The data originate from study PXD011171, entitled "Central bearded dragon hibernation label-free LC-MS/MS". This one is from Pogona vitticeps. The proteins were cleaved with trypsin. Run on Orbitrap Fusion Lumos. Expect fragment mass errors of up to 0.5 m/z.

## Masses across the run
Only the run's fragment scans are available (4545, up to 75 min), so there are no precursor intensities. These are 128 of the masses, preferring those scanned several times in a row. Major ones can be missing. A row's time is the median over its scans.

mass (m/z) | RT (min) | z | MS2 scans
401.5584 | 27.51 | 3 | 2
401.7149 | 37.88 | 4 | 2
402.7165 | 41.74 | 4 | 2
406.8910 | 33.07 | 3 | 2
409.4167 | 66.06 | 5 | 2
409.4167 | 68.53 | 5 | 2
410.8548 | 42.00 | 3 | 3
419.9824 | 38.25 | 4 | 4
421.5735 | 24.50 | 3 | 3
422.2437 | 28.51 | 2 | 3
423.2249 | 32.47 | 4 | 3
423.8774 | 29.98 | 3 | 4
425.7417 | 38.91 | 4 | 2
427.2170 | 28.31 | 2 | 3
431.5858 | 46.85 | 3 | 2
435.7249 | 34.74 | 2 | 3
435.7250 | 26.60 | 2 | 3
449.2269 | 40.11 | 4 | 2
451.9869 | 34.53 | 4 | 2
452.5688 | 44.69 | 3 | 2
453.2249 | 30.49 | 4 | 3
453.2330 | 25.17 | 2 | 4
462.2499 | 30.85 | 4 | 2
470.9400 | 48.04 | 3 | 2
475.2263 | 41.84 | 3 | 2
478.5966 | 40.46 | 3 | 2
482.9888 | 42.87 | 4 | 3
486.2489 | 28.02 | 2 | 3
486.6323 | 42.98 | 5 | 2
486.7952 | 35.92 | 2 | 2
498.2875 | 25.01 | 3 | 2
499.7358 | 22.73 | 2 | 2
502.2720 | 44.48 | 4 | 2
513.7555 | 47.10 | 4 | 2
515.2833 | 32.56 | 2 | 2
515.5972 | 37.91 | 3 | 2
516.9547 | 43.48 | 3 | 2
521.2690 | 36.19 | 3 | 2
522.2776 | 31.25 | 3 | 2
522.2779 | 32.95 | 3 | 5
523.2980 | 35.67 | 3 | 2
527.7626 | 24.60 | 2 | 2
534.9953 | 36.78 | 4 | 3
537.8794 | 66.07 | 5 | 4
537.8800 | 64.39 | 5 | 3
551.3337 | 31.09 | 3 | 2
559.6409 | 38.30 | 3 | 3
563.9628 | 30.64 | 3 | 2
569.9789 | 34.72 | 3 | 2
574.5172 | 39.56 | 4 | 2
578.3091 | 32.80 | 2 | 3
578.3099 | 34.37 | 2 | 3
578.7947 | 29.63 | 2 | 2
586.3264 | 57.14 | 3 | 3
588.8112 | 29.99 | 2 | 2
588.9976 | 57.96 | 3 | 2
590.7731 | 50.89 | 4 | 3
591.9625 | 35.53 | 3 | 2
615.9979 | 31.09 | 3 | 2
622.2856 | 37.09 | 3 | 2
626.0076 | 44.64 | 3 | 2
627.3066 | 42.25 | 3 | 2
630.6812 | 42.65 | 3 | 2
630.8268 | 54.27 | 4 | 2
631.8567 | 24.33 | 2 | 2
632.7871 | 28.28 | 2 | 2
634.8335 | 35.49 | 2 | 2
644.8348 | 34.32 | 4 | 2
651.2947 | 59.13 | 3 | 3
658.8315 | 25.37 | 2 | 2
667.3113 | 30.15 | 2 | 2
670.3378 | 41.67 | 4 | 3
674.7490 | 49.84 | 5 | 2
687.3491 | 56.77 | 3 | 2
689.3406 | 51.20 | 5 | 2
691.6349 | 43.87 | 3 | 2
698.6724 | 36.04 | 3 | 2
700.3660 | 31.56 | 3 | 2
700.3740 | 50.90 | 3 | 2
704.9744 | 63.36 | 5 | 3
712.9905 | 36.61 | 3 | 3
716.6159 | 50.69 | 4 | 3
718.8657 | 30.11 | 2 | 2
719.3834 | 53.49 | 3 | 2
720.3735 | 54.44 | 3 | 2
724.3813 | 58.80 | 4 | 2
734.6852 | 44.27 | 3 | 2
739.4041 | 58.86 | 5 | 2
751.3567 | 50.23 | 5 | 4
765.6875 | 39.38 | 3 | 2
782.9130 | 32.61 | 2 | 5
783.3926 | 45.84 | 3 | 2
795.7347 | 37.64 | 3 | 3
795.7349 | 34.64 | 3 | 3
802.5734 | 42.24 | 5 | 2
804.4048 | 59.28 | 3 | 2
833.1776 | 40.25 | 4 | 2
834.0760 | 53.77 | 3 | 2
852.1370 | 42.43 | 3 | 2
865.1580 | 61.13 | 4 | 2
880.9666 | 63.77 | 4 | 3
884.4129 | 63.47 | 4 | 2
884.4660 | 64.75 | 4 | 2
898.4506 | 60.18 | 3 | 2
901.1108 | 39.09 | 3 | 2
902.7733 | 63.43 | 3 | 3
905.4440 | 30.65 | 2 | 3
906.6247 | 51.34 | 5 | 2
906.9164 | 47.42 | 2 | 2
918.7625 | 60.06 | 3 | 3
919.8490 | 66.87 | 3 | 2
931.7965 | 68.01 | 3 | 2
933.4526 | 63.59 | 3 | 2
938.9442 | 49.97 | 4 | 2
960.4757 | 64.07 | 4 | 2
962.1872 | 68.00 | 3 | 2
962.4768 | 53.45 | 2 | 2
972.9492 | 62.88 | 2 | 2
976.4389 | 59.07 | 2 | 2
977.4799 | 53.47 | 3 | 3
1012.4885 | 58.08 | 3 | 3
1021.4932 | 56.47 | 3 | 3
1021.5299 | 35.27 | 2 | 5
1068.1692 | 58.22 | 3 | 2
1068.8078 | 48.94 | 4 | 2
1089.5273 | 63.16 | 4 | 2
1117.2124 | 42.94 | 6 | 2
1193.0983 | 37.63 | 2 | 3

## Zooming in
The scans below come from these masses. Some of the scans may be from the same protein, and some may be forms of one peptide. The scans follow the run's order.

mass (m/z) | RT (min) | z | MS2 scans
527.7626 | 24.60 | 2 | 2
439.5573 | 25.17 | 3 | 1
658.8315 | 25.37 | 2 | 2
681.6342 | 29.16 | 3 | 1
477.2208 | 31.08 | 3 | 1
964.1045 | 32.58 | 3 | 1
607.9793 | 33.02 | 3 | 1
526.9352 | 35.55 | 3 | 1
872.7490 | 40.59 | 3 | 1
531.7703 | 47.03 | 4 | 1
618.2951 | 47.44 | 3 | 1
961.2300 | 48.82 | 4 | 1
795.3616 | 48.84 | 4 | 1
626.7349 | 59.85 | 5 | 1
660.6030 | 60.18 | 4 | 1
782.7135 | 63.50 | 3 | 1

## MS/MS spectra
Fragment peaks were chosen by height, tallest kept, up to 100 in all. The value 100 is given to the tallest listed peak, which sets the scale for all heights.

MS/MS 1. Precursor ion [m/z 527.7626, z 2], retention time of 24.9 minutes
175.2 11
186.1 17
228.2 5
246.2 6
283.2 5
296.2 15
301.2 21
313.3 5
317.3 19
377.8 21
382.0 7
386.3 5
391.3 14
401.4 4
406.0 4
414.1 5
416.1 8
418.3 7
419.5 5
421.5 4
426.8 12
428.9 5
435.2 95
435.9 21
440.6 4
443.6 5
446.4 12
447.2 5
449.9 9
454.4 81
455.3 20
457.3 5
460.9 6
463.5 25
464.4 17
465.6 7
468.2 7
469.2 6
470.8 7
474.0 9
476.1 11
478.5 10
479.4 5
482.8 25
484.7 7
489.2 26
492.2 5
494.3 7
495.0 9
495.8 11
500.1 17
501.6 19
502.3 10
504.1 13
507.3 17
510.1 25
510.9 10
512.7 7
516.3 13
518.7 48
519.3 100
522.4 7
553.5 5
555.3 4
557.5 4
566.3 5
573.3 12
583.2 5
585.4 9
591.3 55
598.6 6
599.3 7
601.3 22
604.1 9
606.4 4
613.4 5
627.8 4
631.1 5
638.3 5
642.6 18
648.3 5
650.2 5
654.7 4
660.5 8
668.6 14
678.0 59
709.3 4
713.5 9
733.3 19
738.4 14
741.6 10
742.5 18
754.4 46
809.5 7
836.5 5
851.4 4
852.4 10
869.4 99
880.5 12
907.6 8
Plausible peptides: no confident match

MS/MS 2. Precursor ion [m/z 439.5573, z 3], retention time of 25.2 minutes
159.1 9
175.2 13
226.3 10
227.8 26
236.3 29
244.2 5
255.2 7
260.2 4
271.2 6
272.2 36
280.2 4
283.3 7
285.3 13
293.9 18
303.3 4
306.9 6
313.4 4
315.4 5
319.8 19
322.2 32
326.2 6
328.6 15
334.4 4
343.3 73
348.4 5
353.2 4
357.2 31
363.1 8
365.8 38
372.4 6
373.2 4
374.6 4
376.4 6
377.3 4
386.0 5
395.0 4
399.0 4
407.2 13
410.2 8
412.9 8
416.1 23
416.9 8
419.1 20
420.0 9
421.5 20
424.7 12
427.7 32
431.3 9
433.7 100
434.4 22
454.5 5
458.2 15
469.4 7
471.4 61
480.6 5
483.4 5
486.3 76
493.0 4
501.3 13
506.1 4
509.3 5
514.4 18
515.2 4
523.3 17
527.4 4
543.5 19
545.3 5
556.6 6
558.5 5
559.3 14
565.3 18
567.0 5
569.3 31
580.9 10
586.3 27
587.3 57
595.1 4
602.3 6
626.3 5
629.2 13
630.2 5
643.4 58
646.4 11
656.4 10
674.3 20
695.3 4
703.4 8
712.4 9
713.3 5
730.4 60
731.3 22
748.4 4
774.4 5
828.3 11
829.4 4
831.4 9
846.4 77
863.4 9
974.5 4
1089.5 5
Plausible peptides:
1. RAEETSGDKAPR	0.99
Annotation:
175.2  y1
236.3  y4^2
255.2  y2-17
272.2  y2
293.9  y5^2
322.2  y6^2
326.2  y3-17
343.3  y3
357.2  b3
365.8  y7^2
407.2  y8-18^2
433.7  parent-18^3
458.2  a4
471.4  y4
486.3  b4
514.4  b10-18^2
523.3  b10^2
545.3  y10^2
559.3  a5
569.3  b5-18 or y5-17
580.9  y11^2
586.3  y5
587.3  b5
643.4  y6
656.4  b6-18
674.3  b6
712.4  y7-18
730.4  y7
828.3  b8-18
831.4  y8
846.4  b8
974.5  b9
1089.5  y10

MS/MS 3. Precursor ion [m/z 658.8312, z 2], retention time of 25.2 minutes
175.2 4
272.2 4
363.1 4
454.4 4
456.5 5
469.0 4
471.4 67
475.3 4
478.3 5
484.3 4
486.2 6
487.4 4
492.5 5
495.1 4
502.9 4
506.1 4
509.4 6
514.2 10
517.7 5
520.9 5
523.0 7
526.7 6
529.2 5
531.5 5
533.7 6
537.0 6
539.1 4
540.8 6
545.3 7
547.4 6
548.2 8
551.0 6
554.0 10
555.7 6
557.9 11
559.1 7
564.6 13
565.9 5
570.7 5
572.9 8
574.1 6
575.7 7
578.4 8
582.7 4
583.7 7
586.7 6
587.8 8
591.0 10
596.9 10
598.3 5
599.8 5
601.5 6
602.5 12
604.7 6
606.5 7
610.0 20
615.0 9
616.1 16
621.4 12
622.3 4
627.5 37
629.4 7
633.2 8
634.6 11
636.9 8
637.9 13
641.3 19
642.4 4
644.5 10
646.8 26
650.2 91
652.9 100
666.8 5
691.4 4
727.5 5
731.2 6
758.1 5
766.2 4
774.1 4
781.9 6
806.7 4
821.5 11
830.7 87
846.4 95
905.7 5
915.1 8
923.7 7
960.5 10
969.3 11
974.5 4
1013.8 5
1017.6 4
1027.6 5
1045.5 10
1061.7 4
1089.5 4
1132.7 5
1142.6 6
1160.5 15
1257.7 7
Same neutral mass as scan 2, in a different charge state and at about the same time. The peaks in common include scan 2's b4, b8, b9, y1, y2, y4, y10 and y10^2.
Plausible peptides:
1. RAEETSGDKAPR	0.99
Annotation:
175.2  y1
272.2  y2
454.4  y4-17
471.4  y4
486.2  b4
545.3  y10^2
650.2  parent-18^2
846.4  b8
960.5  y9
974.5  b9
1017.6  a10
1027.6  b10-18
1045.5  b10
1089.5  y10
1160.5  y11

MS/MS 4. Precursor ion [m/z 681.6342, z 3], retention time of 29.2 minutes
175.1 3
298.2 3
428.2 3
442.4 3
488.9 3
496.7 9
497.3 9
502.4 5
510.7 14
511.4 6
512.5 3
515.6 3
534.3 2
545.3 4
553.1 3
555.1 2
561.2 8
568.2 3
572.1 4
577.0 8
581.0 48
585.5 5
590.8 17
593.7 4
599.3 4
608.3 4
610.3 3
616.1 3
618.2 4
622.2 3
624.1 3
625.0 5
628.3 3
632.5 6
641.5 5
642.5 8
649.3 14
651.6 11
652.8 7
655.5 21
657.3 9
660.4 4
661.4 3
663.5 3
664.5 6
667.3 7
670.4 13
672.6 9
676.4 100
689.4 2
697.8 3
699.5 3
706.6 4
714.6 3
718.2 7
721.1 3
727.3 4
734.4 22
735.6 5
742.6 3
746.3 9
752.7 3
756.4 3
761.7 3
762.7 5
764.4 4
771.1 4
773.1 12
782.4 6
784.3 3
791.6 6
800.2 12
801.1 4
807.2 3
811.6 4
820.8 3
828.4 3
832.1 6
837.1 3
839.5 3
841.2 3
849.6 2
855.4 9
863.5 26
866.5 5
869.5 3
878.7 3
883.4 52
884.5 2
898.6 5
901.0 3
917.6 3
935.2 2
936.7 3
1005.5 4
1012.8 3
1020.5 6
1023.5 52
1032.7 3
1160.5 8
Plausible peptides:
1. SC(cam)DRINHHC(cam)EGSSVQTR	0.99
Annotation:
175.1  y1
510.7  b8^2
581.0  y10^2
590.8  b9^2
649.3  y11^2
655.5  b10^2
660.4  y6-17
727.3  b12^2
734.4  y7
735.6  y7+i
746.3  b6
855.4  a7
863.5  y8
883.4  b7
1020.5  b8
1023.5  y9
1160.5  y10

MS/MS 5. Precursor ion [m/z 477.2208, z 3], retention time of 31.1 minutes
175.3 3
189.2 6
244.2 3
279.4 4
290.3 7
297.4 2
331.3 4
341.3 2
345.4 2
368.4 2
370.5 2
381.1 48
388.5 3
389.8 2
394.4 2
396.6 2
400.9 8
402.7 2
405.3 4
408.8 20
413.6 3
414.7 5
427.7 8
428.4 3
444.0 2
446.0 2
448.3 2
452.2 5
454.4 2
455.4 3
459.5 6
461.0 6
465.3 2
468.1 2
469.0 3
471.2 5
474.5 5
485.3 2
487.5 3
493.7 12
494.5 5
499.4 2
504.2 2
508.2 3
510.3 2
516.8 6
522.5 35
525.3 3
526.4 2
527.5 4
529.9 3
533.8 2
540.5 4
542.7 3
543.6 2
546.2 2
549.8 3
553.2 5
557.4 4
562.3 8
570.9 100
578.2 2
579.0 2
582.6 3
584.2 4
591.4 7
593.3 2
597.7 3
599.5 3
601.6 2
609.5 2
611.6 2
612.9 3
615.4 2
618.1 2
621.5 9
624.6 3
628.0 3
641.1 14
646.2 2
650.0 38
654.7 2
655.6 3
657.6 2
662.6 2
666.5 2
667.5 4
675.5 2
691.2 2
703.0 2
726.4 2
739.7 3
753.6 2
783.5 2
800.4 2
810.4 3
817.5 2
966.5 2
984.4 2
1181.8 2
Plausible peptides:
1. MGTPGGEGGEPERR	0.99
Annotation:
175.3  y1
189.2  b2
290.3  b3
331.3  y2
381.1  y11^3
400.9  y7^2
408.8  y12-18^3
493.7  y9^2
522.5  y10^2
557.4  y4
562.3  y11-18^2 or y11-17^2
570.9  y11^2
621.5  y12^2
641.1  y13-18^2
650.0  y13^2

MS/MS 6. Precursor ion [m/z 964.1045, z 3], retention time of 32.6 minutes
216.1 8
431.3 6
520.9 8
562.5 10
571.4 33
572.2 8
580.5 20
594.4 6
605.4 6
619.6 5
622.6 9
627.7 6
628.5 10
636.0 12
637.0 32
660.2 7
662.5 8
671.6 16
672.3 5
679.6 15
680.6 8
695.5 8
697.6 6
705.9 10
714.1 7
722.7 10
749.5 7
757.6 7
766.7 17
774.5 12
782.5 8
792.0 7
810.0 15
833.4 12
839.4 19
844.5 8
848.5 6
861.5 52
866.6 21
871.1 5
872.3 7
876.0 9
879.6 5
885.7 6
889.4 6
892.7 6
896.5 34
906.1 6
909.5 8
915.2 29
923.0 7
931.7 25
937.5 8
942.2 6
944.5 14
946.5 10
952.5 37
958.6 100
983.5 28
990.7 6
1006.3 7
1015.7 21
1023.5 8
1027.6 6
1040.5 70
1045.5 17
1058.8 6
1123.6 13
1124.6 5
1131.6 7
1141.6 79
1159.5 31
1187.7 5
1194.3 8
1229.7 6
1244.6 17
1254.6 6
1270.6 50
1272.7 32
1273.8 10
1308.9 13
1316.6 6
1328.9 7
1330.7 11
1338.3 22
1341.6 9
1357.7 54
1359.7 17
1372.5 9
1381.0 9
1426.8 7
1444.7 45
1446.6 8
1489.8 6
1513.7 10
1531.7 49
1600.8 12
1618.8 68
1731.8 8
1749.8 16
Plausible peptides:
1. SQQC(cam)RNSPSNLSSSSETGSGGSTYRQK	0.99
Annotation:
216.1  b2
431.3  y3
520.9  y10^2
571.4  y11^2
580.5  b10^2
594.4  y4
636.0  y12^2
637.0  b11^2
660.2  b5
679.6  y13^2
695.5  y5
714.1  y14-18^2
722.7  y14^2
766.7  y15^2
774.5  b6
782.5  y6
810.0  y16^2
833.4  a7
839.4  y7
861.5  b7
866.6  y17^2 or b16-18^2
896.5  y8
983.5  y9
1015.7  y20^2
1023.5  y10-17
1040.5  y10
1045.5  b9
1123.6  y11-18
1131.6  a10
1141.6  y11
1159.5  b10
1194.3  y23^2
1244.6  a11
1254.6  b11-18
1270.6  y12
1272.7  b11
1273.8  b11+i
1308.9  b25^2
1338.3  y25^2
1341.6  b12-18
1357.7  y13
1359.7  b12
1372.5  b26^2
1426.8  y14-18
1444.7  y14
1446.6  b13
1513.7  y15-18
1531.7  y15
1600.8  y16-18
1618.8  y16
1731.8  y17
1749.8  b16

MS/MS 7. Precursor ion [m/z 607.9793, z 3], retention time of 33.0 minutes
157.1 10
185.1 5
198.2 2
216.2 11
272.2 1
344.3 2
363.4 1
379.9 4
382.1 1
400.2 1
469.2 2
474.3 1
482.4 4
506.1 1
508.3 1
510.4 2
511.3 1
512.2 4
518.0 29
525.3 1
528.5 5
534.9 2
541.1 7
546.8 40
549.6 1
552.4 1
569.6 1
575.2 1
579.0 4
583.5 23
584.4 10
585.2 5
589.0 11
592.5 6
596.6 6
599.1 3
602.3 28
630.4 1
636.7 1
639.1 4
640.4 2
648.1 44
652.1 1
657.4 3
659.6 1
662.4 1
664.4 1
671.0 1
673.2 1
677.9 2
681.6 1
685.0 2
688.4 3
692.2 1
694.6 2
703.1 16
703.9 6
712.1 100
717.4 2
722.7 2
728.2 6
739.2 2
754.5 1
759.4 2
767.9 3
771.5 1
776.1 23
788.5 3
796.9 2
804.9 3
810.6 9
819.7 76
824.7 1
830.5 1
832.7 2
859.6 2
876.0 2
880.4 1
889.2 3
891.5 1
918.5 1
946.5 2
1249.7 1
Plausible peptides:
1. ALSKQEMQTATSQRSR	0.99
Annotation:
157.1  a2 or y1-18
185.1  b2
510.4  b5-18
518.0  y9^2 or y13^3
546.8  y14^3 or y4
583.5  y10^2
602.3  parent-18^3
648.1  y11^2
657.4  b6
703.1  b13^2 or y12-18^2
712.1  y12^2
717.4  y6-17
776.1  y13^2
810.6  y14-18^2
819.7  y14^2

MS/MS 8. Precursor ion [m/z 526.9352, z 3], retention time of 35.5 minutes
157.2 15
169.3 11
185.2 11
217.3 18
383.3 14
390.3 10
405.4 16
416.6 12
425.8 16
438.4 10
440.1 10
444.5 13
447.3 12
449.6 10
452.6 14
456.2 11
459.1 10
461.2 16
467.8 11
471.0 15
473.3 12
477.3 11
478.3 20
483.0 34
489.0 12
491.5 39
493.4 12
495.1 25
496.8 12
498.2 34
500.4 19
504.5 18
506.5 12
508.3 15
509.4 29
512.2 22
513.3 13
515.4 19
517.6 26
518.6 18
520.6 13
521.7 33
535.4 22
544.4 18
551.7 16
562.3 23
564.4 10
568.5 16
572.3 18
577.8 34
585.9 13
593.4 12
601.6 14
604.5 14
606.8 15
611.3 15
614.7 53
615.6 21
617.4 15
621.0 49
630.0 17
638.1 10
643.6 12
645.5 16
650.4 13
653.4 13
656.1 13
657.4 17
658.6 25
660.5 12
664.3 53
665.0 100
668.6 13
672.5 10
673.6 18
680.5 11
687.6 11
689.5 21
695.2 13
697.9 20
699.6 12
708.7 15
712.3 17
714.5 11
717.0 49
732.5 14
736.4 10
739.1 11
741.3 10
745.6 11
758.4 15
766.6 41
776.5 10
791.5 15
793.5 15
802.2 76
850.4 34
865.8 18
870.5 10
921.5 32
Relative to scan 7, the neutral mass is about 243.13 Da lighter. Shared peaks include scan 7's b2 and b6. Shifted by that mass, divided by the ion's charge: scan 7's y14^2 to 697.9 (y12^2 here).
Plausible peptides:
1. ALSKQEMQTATSQR	0.95
Annotation:
157.2  a2 or y1-18
185.2  b2
390.3  y3
491.5  y4
509.4  b9^2
562.3  y5
657.4  b6
697.9  y12^2
791.5  y7

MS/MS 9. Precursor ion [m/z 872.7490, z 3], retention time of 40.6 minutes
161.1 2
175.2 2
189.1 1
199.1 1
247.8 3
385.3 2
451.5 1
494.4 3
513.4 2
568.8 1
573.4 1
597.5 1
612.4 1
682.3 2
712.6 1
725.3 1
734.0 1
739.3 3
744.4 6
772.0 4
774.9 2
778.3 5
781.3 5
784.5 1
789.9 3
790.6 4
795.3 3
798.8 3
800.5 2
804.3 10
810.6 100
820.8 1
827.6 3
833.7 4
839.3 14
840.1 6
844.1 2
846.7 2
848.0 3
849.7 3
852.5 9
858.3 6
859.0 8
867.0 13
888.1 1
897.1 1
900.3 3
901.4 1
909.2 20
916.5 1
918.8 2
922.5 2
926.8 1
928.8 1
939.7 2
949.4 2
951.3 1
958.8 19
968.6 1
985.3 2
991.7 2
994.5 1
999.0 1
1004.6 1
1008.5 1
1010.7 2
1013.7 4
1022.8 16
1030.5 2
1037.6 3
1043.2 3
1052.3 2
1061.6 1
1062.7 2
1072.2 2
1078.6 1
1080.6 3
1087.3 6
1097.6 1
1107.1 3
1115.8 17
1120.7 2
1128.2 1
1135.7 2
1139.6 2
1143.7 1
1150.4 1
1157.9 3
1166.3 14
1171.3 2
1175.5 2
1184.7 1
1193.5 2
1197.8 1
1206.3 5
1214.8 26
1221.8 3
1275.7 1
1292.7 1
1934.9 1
Plausible peptides:
1. TSPTGEKVTHTGQVYEEYDYRR	0.99
Annotation:
247.8  y3^2
494.4  y3
739.3  y11^2
789.9  y12^2
800.5  b8
804.3  y20-18^3
839.3  y21^3
867.0  parent-18^3
909.2  y14^2
949.4  y15-18^2
958.8  y15^2
1013.7  y16-18^2
1022.8  y16^2
1087.3  y17^2
1115.8  y18^2
1166.3  y19^2
1214.8  y20^2
1221.8  b21^2

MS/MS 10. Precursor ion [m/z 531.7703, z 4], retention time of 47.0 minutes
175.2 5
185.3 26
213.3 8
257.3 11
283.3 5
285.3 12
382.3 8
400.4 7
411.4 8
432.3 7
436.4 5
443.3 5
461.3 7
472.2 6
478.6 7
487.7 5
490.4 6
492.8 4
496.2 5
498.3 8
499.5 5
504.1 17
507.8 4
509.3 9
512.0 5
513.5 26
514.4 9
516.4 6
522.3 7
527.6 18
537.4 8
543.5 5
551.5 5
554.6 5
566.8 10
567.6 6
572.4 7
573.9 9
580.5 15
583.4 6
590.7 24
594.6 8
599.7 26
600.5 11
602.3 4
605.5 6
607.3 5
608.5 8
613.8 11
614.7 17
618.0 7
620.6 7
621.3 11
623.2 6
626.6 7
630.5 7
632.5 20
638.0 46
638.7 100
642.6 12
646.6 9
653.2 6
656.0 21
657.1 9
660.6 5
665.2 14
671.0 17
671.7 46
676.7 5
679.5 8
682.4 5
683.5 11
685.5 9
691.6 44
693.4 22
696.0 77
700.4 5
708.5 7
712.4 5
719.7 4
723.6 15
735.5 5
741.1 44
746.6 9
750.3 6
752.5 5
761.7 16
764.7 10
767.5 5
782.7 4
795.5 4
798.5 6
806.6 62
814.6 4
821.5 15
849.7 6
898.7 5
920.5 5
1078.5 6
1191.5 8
Plausible peptides:
1. LVDGKMVAEC(cam)TVKGVTC(cam)TR	0.99
Annotation:
175.2  y1
185.3  a2
213.3  b2
257.3  b5^2
436.4  y3
513.5  b5
514.4  b5+i
527.6  parent-18^4
537.4  y4
638.0  y17^3
656.0  y11^2
691.6  y12^2
693.4  y6
741.1  y13^2
806.6  y14^2
814.6  b8
821.5  y7
920.5  y8

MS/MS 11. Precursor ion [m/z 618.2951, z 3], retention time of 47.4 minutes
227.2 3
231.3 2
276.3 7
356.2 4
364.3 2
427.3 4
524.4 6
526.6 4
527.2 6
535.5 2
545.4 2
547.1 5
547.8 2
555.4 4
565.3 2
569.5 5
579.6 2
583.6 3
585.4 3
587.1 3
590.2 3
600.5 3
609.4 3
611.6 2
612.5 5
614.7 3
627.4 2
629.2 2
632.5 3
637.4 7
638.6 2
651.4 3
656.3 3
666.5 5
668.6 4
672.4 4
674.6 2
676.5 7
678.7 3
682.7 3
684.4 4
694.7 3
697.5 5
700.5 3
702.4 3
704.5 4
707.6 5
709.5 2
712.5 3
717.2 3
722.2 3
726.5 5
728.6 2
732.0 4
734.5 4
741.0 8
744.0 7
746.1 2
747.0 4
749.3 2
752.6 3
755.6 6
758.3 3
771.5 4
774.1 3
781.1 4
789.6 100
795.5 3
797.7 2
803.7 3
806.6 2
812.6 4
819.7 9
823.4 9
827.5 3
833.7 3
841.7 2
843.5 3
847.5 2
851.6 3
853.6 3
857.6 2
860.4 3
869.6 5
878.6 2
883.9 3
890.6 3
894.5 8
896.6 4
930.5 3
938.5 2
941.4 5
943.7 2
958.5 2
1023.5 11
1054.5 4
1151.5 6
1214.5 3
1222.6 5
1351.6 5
Plausible peptides:
1. FKPEEAKEAWLC(cam)GC(cam)K	0.99
Annotation:
276.3  b2
364.3  y3
524.4  y4
637.4  y5
702.4  b6
789.6  y13^2
823.4  y6
894.5  y7
1023.5  y8
1151.5  y9
1222.6  y10
1351.6  y11

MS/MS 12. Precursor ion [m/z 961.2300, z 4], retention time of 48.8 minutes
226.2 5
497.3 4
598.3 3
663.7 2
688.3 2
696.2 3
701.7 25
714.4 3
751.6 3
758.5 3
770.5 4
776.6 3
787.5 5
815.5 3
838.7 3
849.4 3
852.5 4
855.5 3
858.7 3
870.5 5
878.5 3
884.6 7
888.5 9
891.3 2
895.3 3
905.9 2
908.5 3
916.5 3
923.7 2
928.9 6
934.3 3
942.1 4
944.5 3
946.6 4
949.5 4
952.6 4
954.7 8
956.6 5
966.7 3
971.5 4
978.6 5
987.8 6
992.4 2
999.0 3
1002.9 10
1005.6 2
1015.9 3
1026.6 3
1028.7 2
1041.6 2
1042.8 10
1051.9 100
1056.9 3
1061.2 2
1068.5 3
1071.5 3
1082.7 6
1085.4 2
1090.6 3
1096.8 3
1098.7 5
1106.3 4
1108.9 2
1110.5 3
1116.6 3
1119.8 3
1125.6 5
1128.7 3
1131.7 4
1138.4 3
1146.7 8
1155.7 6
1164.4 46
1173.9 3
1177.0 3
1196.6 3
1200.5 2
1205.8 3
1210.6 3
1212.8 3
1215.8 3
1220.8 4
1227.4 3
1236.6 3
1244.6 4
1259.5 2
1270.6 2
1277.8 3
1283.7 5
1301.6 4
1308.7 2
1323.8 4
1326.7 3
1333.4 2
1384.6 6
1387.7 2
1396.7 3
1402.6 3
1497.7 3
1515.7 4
Plausible peptides:
1. SSPAC(cam)GQVTPC(cam)VGTIPQPPGPTQQLSTEQSPHTLRK	0.90
Annotation:
688.3  b7
701.7  y19^3
751.6  y6
787.5  b8
838.7  y7
888.5  b9
954.7  y17^2
966.7  y8
1002.9  y18^2
1042.8  y19-18^2
1051.9  y19^2
1164.4  y21^2
1220.8  y22^2
1244.6  b12
1301.6  b13
1396.7  y12
1402.6  b14
1515.7  b15

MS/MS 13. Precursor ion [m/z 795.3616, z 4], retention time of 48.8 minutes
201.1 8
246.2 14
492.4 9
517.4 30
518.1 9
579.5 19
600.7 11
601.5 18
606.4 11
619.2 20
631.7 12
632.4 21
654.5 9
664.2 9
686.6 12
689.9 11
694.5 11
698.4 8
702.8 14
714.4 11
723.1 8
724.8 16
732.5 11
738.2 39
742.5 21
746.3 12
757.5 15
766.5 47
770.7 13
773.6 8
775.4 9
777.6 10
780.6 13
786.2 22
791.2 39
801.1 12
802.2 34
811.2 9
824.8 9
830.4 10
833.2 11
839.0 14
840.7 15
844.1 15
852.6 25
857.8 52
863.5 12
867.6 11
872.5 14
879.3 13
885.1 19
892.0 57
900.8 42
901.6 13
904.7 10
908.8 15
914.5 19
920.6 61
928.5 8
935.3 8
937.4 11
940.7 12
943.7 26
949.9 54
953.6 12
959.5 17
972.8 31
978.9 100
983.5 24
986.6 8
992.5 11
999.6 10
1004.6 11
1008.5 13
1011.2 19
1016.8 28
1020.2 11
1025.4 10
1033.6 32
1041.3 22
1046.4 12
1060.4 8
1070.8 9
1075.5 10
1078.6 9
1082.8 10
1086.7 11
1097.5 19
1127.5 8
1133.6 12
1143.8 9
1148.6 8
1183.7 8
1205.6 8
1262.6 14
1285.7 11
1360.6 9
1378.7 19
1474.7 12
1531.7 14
Plausible peptides:
1. MNSSSTGNLDRAGSPTAGPDGGDGPHYGLSFR	0.99
Annotation:
246.2  b2
517.4  y9^2
579.5  y5
738.2  y14^2 or b15^2
742.5  y6
766.5  y15^2
791.2  parent-18^4
802.2  y16^2
852.6  y17^2
857.8  y26^3
879.3  y7
900.8  y18^2
920.6  y28^3
949.9  b20-18^2 or y29^3
972.8  y20^2
1008.5  y21^2
1033.6  y9
1086.7  y22^2
1148.6  y10
1205.6  y11
1262.6  y12
1360.6  b14-18 or y13-17
1378.7  b14
1474.7  y14
1531.7  y15

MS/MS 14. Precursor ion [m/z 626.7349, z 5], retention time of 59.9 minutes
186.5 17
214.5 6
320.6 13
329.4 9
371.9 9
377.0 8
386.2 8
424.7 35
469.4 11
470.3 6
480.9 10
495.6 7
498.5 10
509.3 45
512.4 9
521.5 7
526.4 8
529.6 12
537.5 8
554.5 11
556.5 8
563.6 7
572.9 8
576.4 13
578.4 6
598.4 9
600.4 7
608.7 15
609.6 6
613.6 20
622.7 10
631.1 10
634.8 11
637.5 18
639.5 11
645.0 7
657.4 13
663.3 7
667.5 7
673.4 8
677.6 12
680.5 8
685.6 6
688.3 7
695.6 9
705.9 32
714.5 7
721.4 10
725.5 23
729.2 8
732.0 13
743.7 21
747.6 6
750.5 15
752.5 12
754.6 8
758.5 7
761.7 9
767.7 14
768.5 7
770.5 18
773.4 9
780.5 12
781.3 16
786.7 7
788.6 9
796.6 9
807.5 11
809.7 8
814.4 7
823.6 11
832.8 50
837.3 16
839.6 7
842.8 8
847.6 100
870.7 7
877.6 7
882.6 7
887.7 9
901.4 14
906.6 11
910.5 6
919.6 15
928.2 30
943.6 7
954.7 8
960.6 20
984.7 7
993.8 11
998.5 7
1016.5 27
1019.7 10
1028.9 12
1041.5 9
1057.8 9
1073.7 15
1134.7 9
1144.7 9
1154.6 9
Plausible peptides:
1. PAYHSTLMDPDTKLIGNMALLPIKSQFK	0.99
Annotation:
329.4  b6^2
424.7  y7^2
480.9  y8^2
509.3  y4
537.5  y9^2
556.5  b5
572.9  y10^2
637.5  y5
657.4  b6
695.6  y12^2
705.9  y19^3
750.5  y6
770.5  b7
780.5  y14^2
837.3  y15^2
847.6  y7
901.4  b8 or y16^2
928.2  b17^2
943.6  y8-17
960.6  y8
993.8  b18^2
998.5  b9-18
1016.5  b9
1057.8  y19^2
1073.7  y9
1144.7  y10

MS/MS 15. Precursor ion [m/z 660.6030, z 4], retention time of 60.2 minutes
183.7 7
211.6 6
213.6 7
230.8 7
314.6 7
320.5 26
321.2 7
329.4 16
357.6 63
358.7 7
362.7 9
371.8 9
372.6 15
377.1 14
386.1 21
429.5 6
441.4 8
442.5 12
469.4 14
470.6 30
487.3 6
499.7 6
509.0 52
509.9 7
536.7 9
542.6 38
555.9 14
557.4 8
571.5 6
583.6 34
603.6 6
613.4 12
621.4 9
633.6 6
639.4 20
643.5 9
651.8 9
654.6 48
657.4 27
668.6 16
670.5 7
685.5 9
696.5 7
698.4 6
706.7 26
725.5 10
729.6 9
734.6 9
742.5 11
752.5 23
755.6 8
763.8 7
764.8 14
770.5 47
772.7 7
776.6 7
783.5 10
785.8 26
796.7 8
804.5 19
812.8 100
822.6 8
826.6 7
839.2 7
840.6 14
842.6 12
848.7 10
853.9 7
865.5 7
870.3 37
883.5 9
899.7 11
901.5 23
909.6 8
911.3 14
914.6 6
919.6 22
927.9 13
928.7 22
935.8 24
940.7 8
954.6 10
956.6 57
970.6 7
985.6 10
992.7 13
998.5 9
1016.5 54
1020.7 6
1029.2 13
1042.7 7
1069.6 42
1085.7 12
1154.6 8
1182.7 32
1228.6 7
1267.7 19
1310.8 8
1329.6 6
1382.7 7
Against scan 14, the neutral mass is about 490.26 Da lighter. Recurring here: scan 14's b6, b6^2, b7 and b9. Moved by the same mass, divided by the ion's charge: that scan's y7 to 357.6 (y3 here), y8 to 470.6 (y4 here), y9 to 583.6 (y5 here), y10 to 654.6 (y6 here), y19^2 to 812.8 (y15^2 here).
Plausible peptides:
1. PAYHSTLMDPDTKLIGNMALLPIK	0.99
Annotation:
329.4  b6^2
357.6  y3
358.7  y3+i
386.1  b7^2
469.4  b4
470.6  y4
509.0  b9^2
557.4  b10^2
583.6  y5
639.4  b6-18
654.6  y6
657.4  b6
706.7  y13^2
729.6  b13^2
742.5  a7
752.5  b7-18
770.5  b7
785.8  y7 or b14^2
812.8  y15^2
842.6  b15^2
870.3  y16^2
883.5  b8-18
899.7  y8
901.5  b8
935.8  y17^2
956.6  y9
998.5  b9-18
1016.5  b9
1029.2  b19^2
1042.7  y19^2
1069.6  y10
1085.7  b20^2
1154.6  y21^2
1182.7  y11
1228.6  b11
1310.8  y12
1329.6  b12

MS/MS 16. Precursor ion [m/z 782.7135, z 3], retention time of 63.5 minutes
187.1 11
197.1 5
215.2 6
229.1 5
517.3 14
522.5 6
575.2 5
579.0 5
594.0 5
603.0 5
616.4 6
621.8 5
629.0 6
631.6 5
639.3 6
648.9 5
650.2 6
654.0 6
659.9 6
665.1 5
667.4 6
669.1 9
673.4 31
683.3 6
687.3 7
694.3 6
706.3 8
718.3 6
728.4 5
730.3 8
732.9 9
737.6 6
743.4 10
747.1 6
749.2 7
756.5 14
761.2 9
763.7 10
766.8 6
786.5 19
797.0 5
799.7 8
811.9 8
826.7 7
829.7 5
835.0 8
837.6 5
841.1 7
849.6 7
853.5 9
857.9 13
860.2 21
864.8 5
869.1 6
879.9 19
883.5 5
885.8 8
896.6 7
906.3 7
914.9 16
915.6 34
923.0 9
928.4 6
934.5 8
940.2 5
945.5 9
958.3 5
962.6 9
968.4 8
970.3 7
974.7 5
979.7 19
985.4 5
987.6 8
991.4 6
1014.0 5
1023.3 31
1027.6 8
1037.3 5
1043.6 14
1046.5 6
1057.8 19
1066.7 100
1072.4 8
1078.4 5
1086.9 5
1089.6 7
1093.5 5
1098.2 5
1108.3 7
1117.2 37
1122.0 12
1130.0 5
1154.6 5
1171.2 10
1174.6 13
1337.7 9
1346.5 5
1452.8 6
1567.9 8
Plausible peptides:
1. LTSSENFDDYMKELGVGLATR	0.99
Annotation:
187.1  a2
197.1  b2-18
215.2  b2
517.3  y5
522.5  y10^2
616.4  y6
669.1  y12^2
673.4  y7
786.5  y8
857.9  y15^2
914.9  y16^2
915.6  y9 or b16^2
979.7  y17^2
1023.3  y18^2
1043.6  y10
1066.7  y19^2
1117.2  y20^2
1174.6  y11
1337.7  y12
1452.8  y13
1567.9  y14

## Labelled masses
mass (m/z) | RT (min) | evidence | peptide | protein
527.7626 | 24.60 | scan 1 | unknown | -
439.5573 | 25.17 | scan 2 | RAEETSGDKAPR | PRRC2A
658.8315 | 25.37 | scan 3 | RAEETSGDKAPR | PRRC2A
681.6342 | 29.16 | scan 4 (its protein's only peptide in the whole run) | SC(cam)DRINHHC(cam)EGSSVQTR | THBS1 (rests on one peptide)
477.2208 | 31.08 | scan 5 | MGTPGGEGGEPERR | LASP1
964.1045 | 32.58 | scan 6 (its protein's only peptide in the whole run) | SQQC(cam)RNSPSNLSSSSETGSGGSTYRQK | SIPA1L1 (rests on one peptide)
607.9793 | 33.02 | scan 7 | ALSKQEMQTATSQRSR | HNRNPA3
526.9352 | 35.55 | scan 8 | ALSKQEMQTATSQR | HNRNPA3
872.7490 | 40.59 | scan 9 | TSPTGEKVTHTGQVYEEYDYRR | NDUFS6
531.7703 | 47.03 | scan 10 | LVDGKMVAEC(cam)TVKGVTC(cam)TR | Myelin P2 protein-like (A0A6J0TAP4)
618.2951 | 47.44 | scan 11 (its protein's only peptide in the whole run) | FKPEEAKEAWLC(cam)GC(cam)K | CISD3 (rests on one peptide)
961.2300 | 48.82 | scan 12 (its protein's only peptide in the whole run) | SSPAC(cam)GQVTPC(cam)VGTIPQPPGPTQQLSTEQSPHTLRK | ARHGAP44 (rests on one peptide)
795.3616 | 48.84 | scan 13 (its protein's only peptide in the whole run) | MNSSSTGNLDRAGSPTAGPDGGDGPHYGLSFR | BAR/IMD domain-containing adapter protein 2-like isoform X1 (A0A6J0TJ47) (rests on one peptide)
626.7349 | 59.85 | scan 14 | PAYHSTLMDPDTKLIGNMALLPIKSQFK | ARPC3
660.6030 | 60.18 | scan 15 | PAYHSTLMDPDTKLIGNMALLPIK | ARPC3
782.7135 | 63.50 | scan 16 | LTSSENFDDYMKELGVGLATR | Myelin P2 protein-like (A0A6J0TAP4)

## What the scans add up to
- Scans 7 and 8: 2 peptides of Heterogeneous nuclear ribonucleoprotein A3 isoform X1 (HNRNPA3, A0ABM5EU15). These scans cover residues 198-213 of its 376 residues.
- Scans 10 and 16: 2 peptides of Myelin P2 protein-like (LOC110075877, A0A6J0TAP4). These scans cover residues 11-31 and 109-127 of its 132 residues.
- Scans 14 and 15: 2 peptides of Actin-related protein 2/3 complex subunit 3 (ARPC3, A0A6J0UE70). These scans cover residues 2-29 of its 178 residues.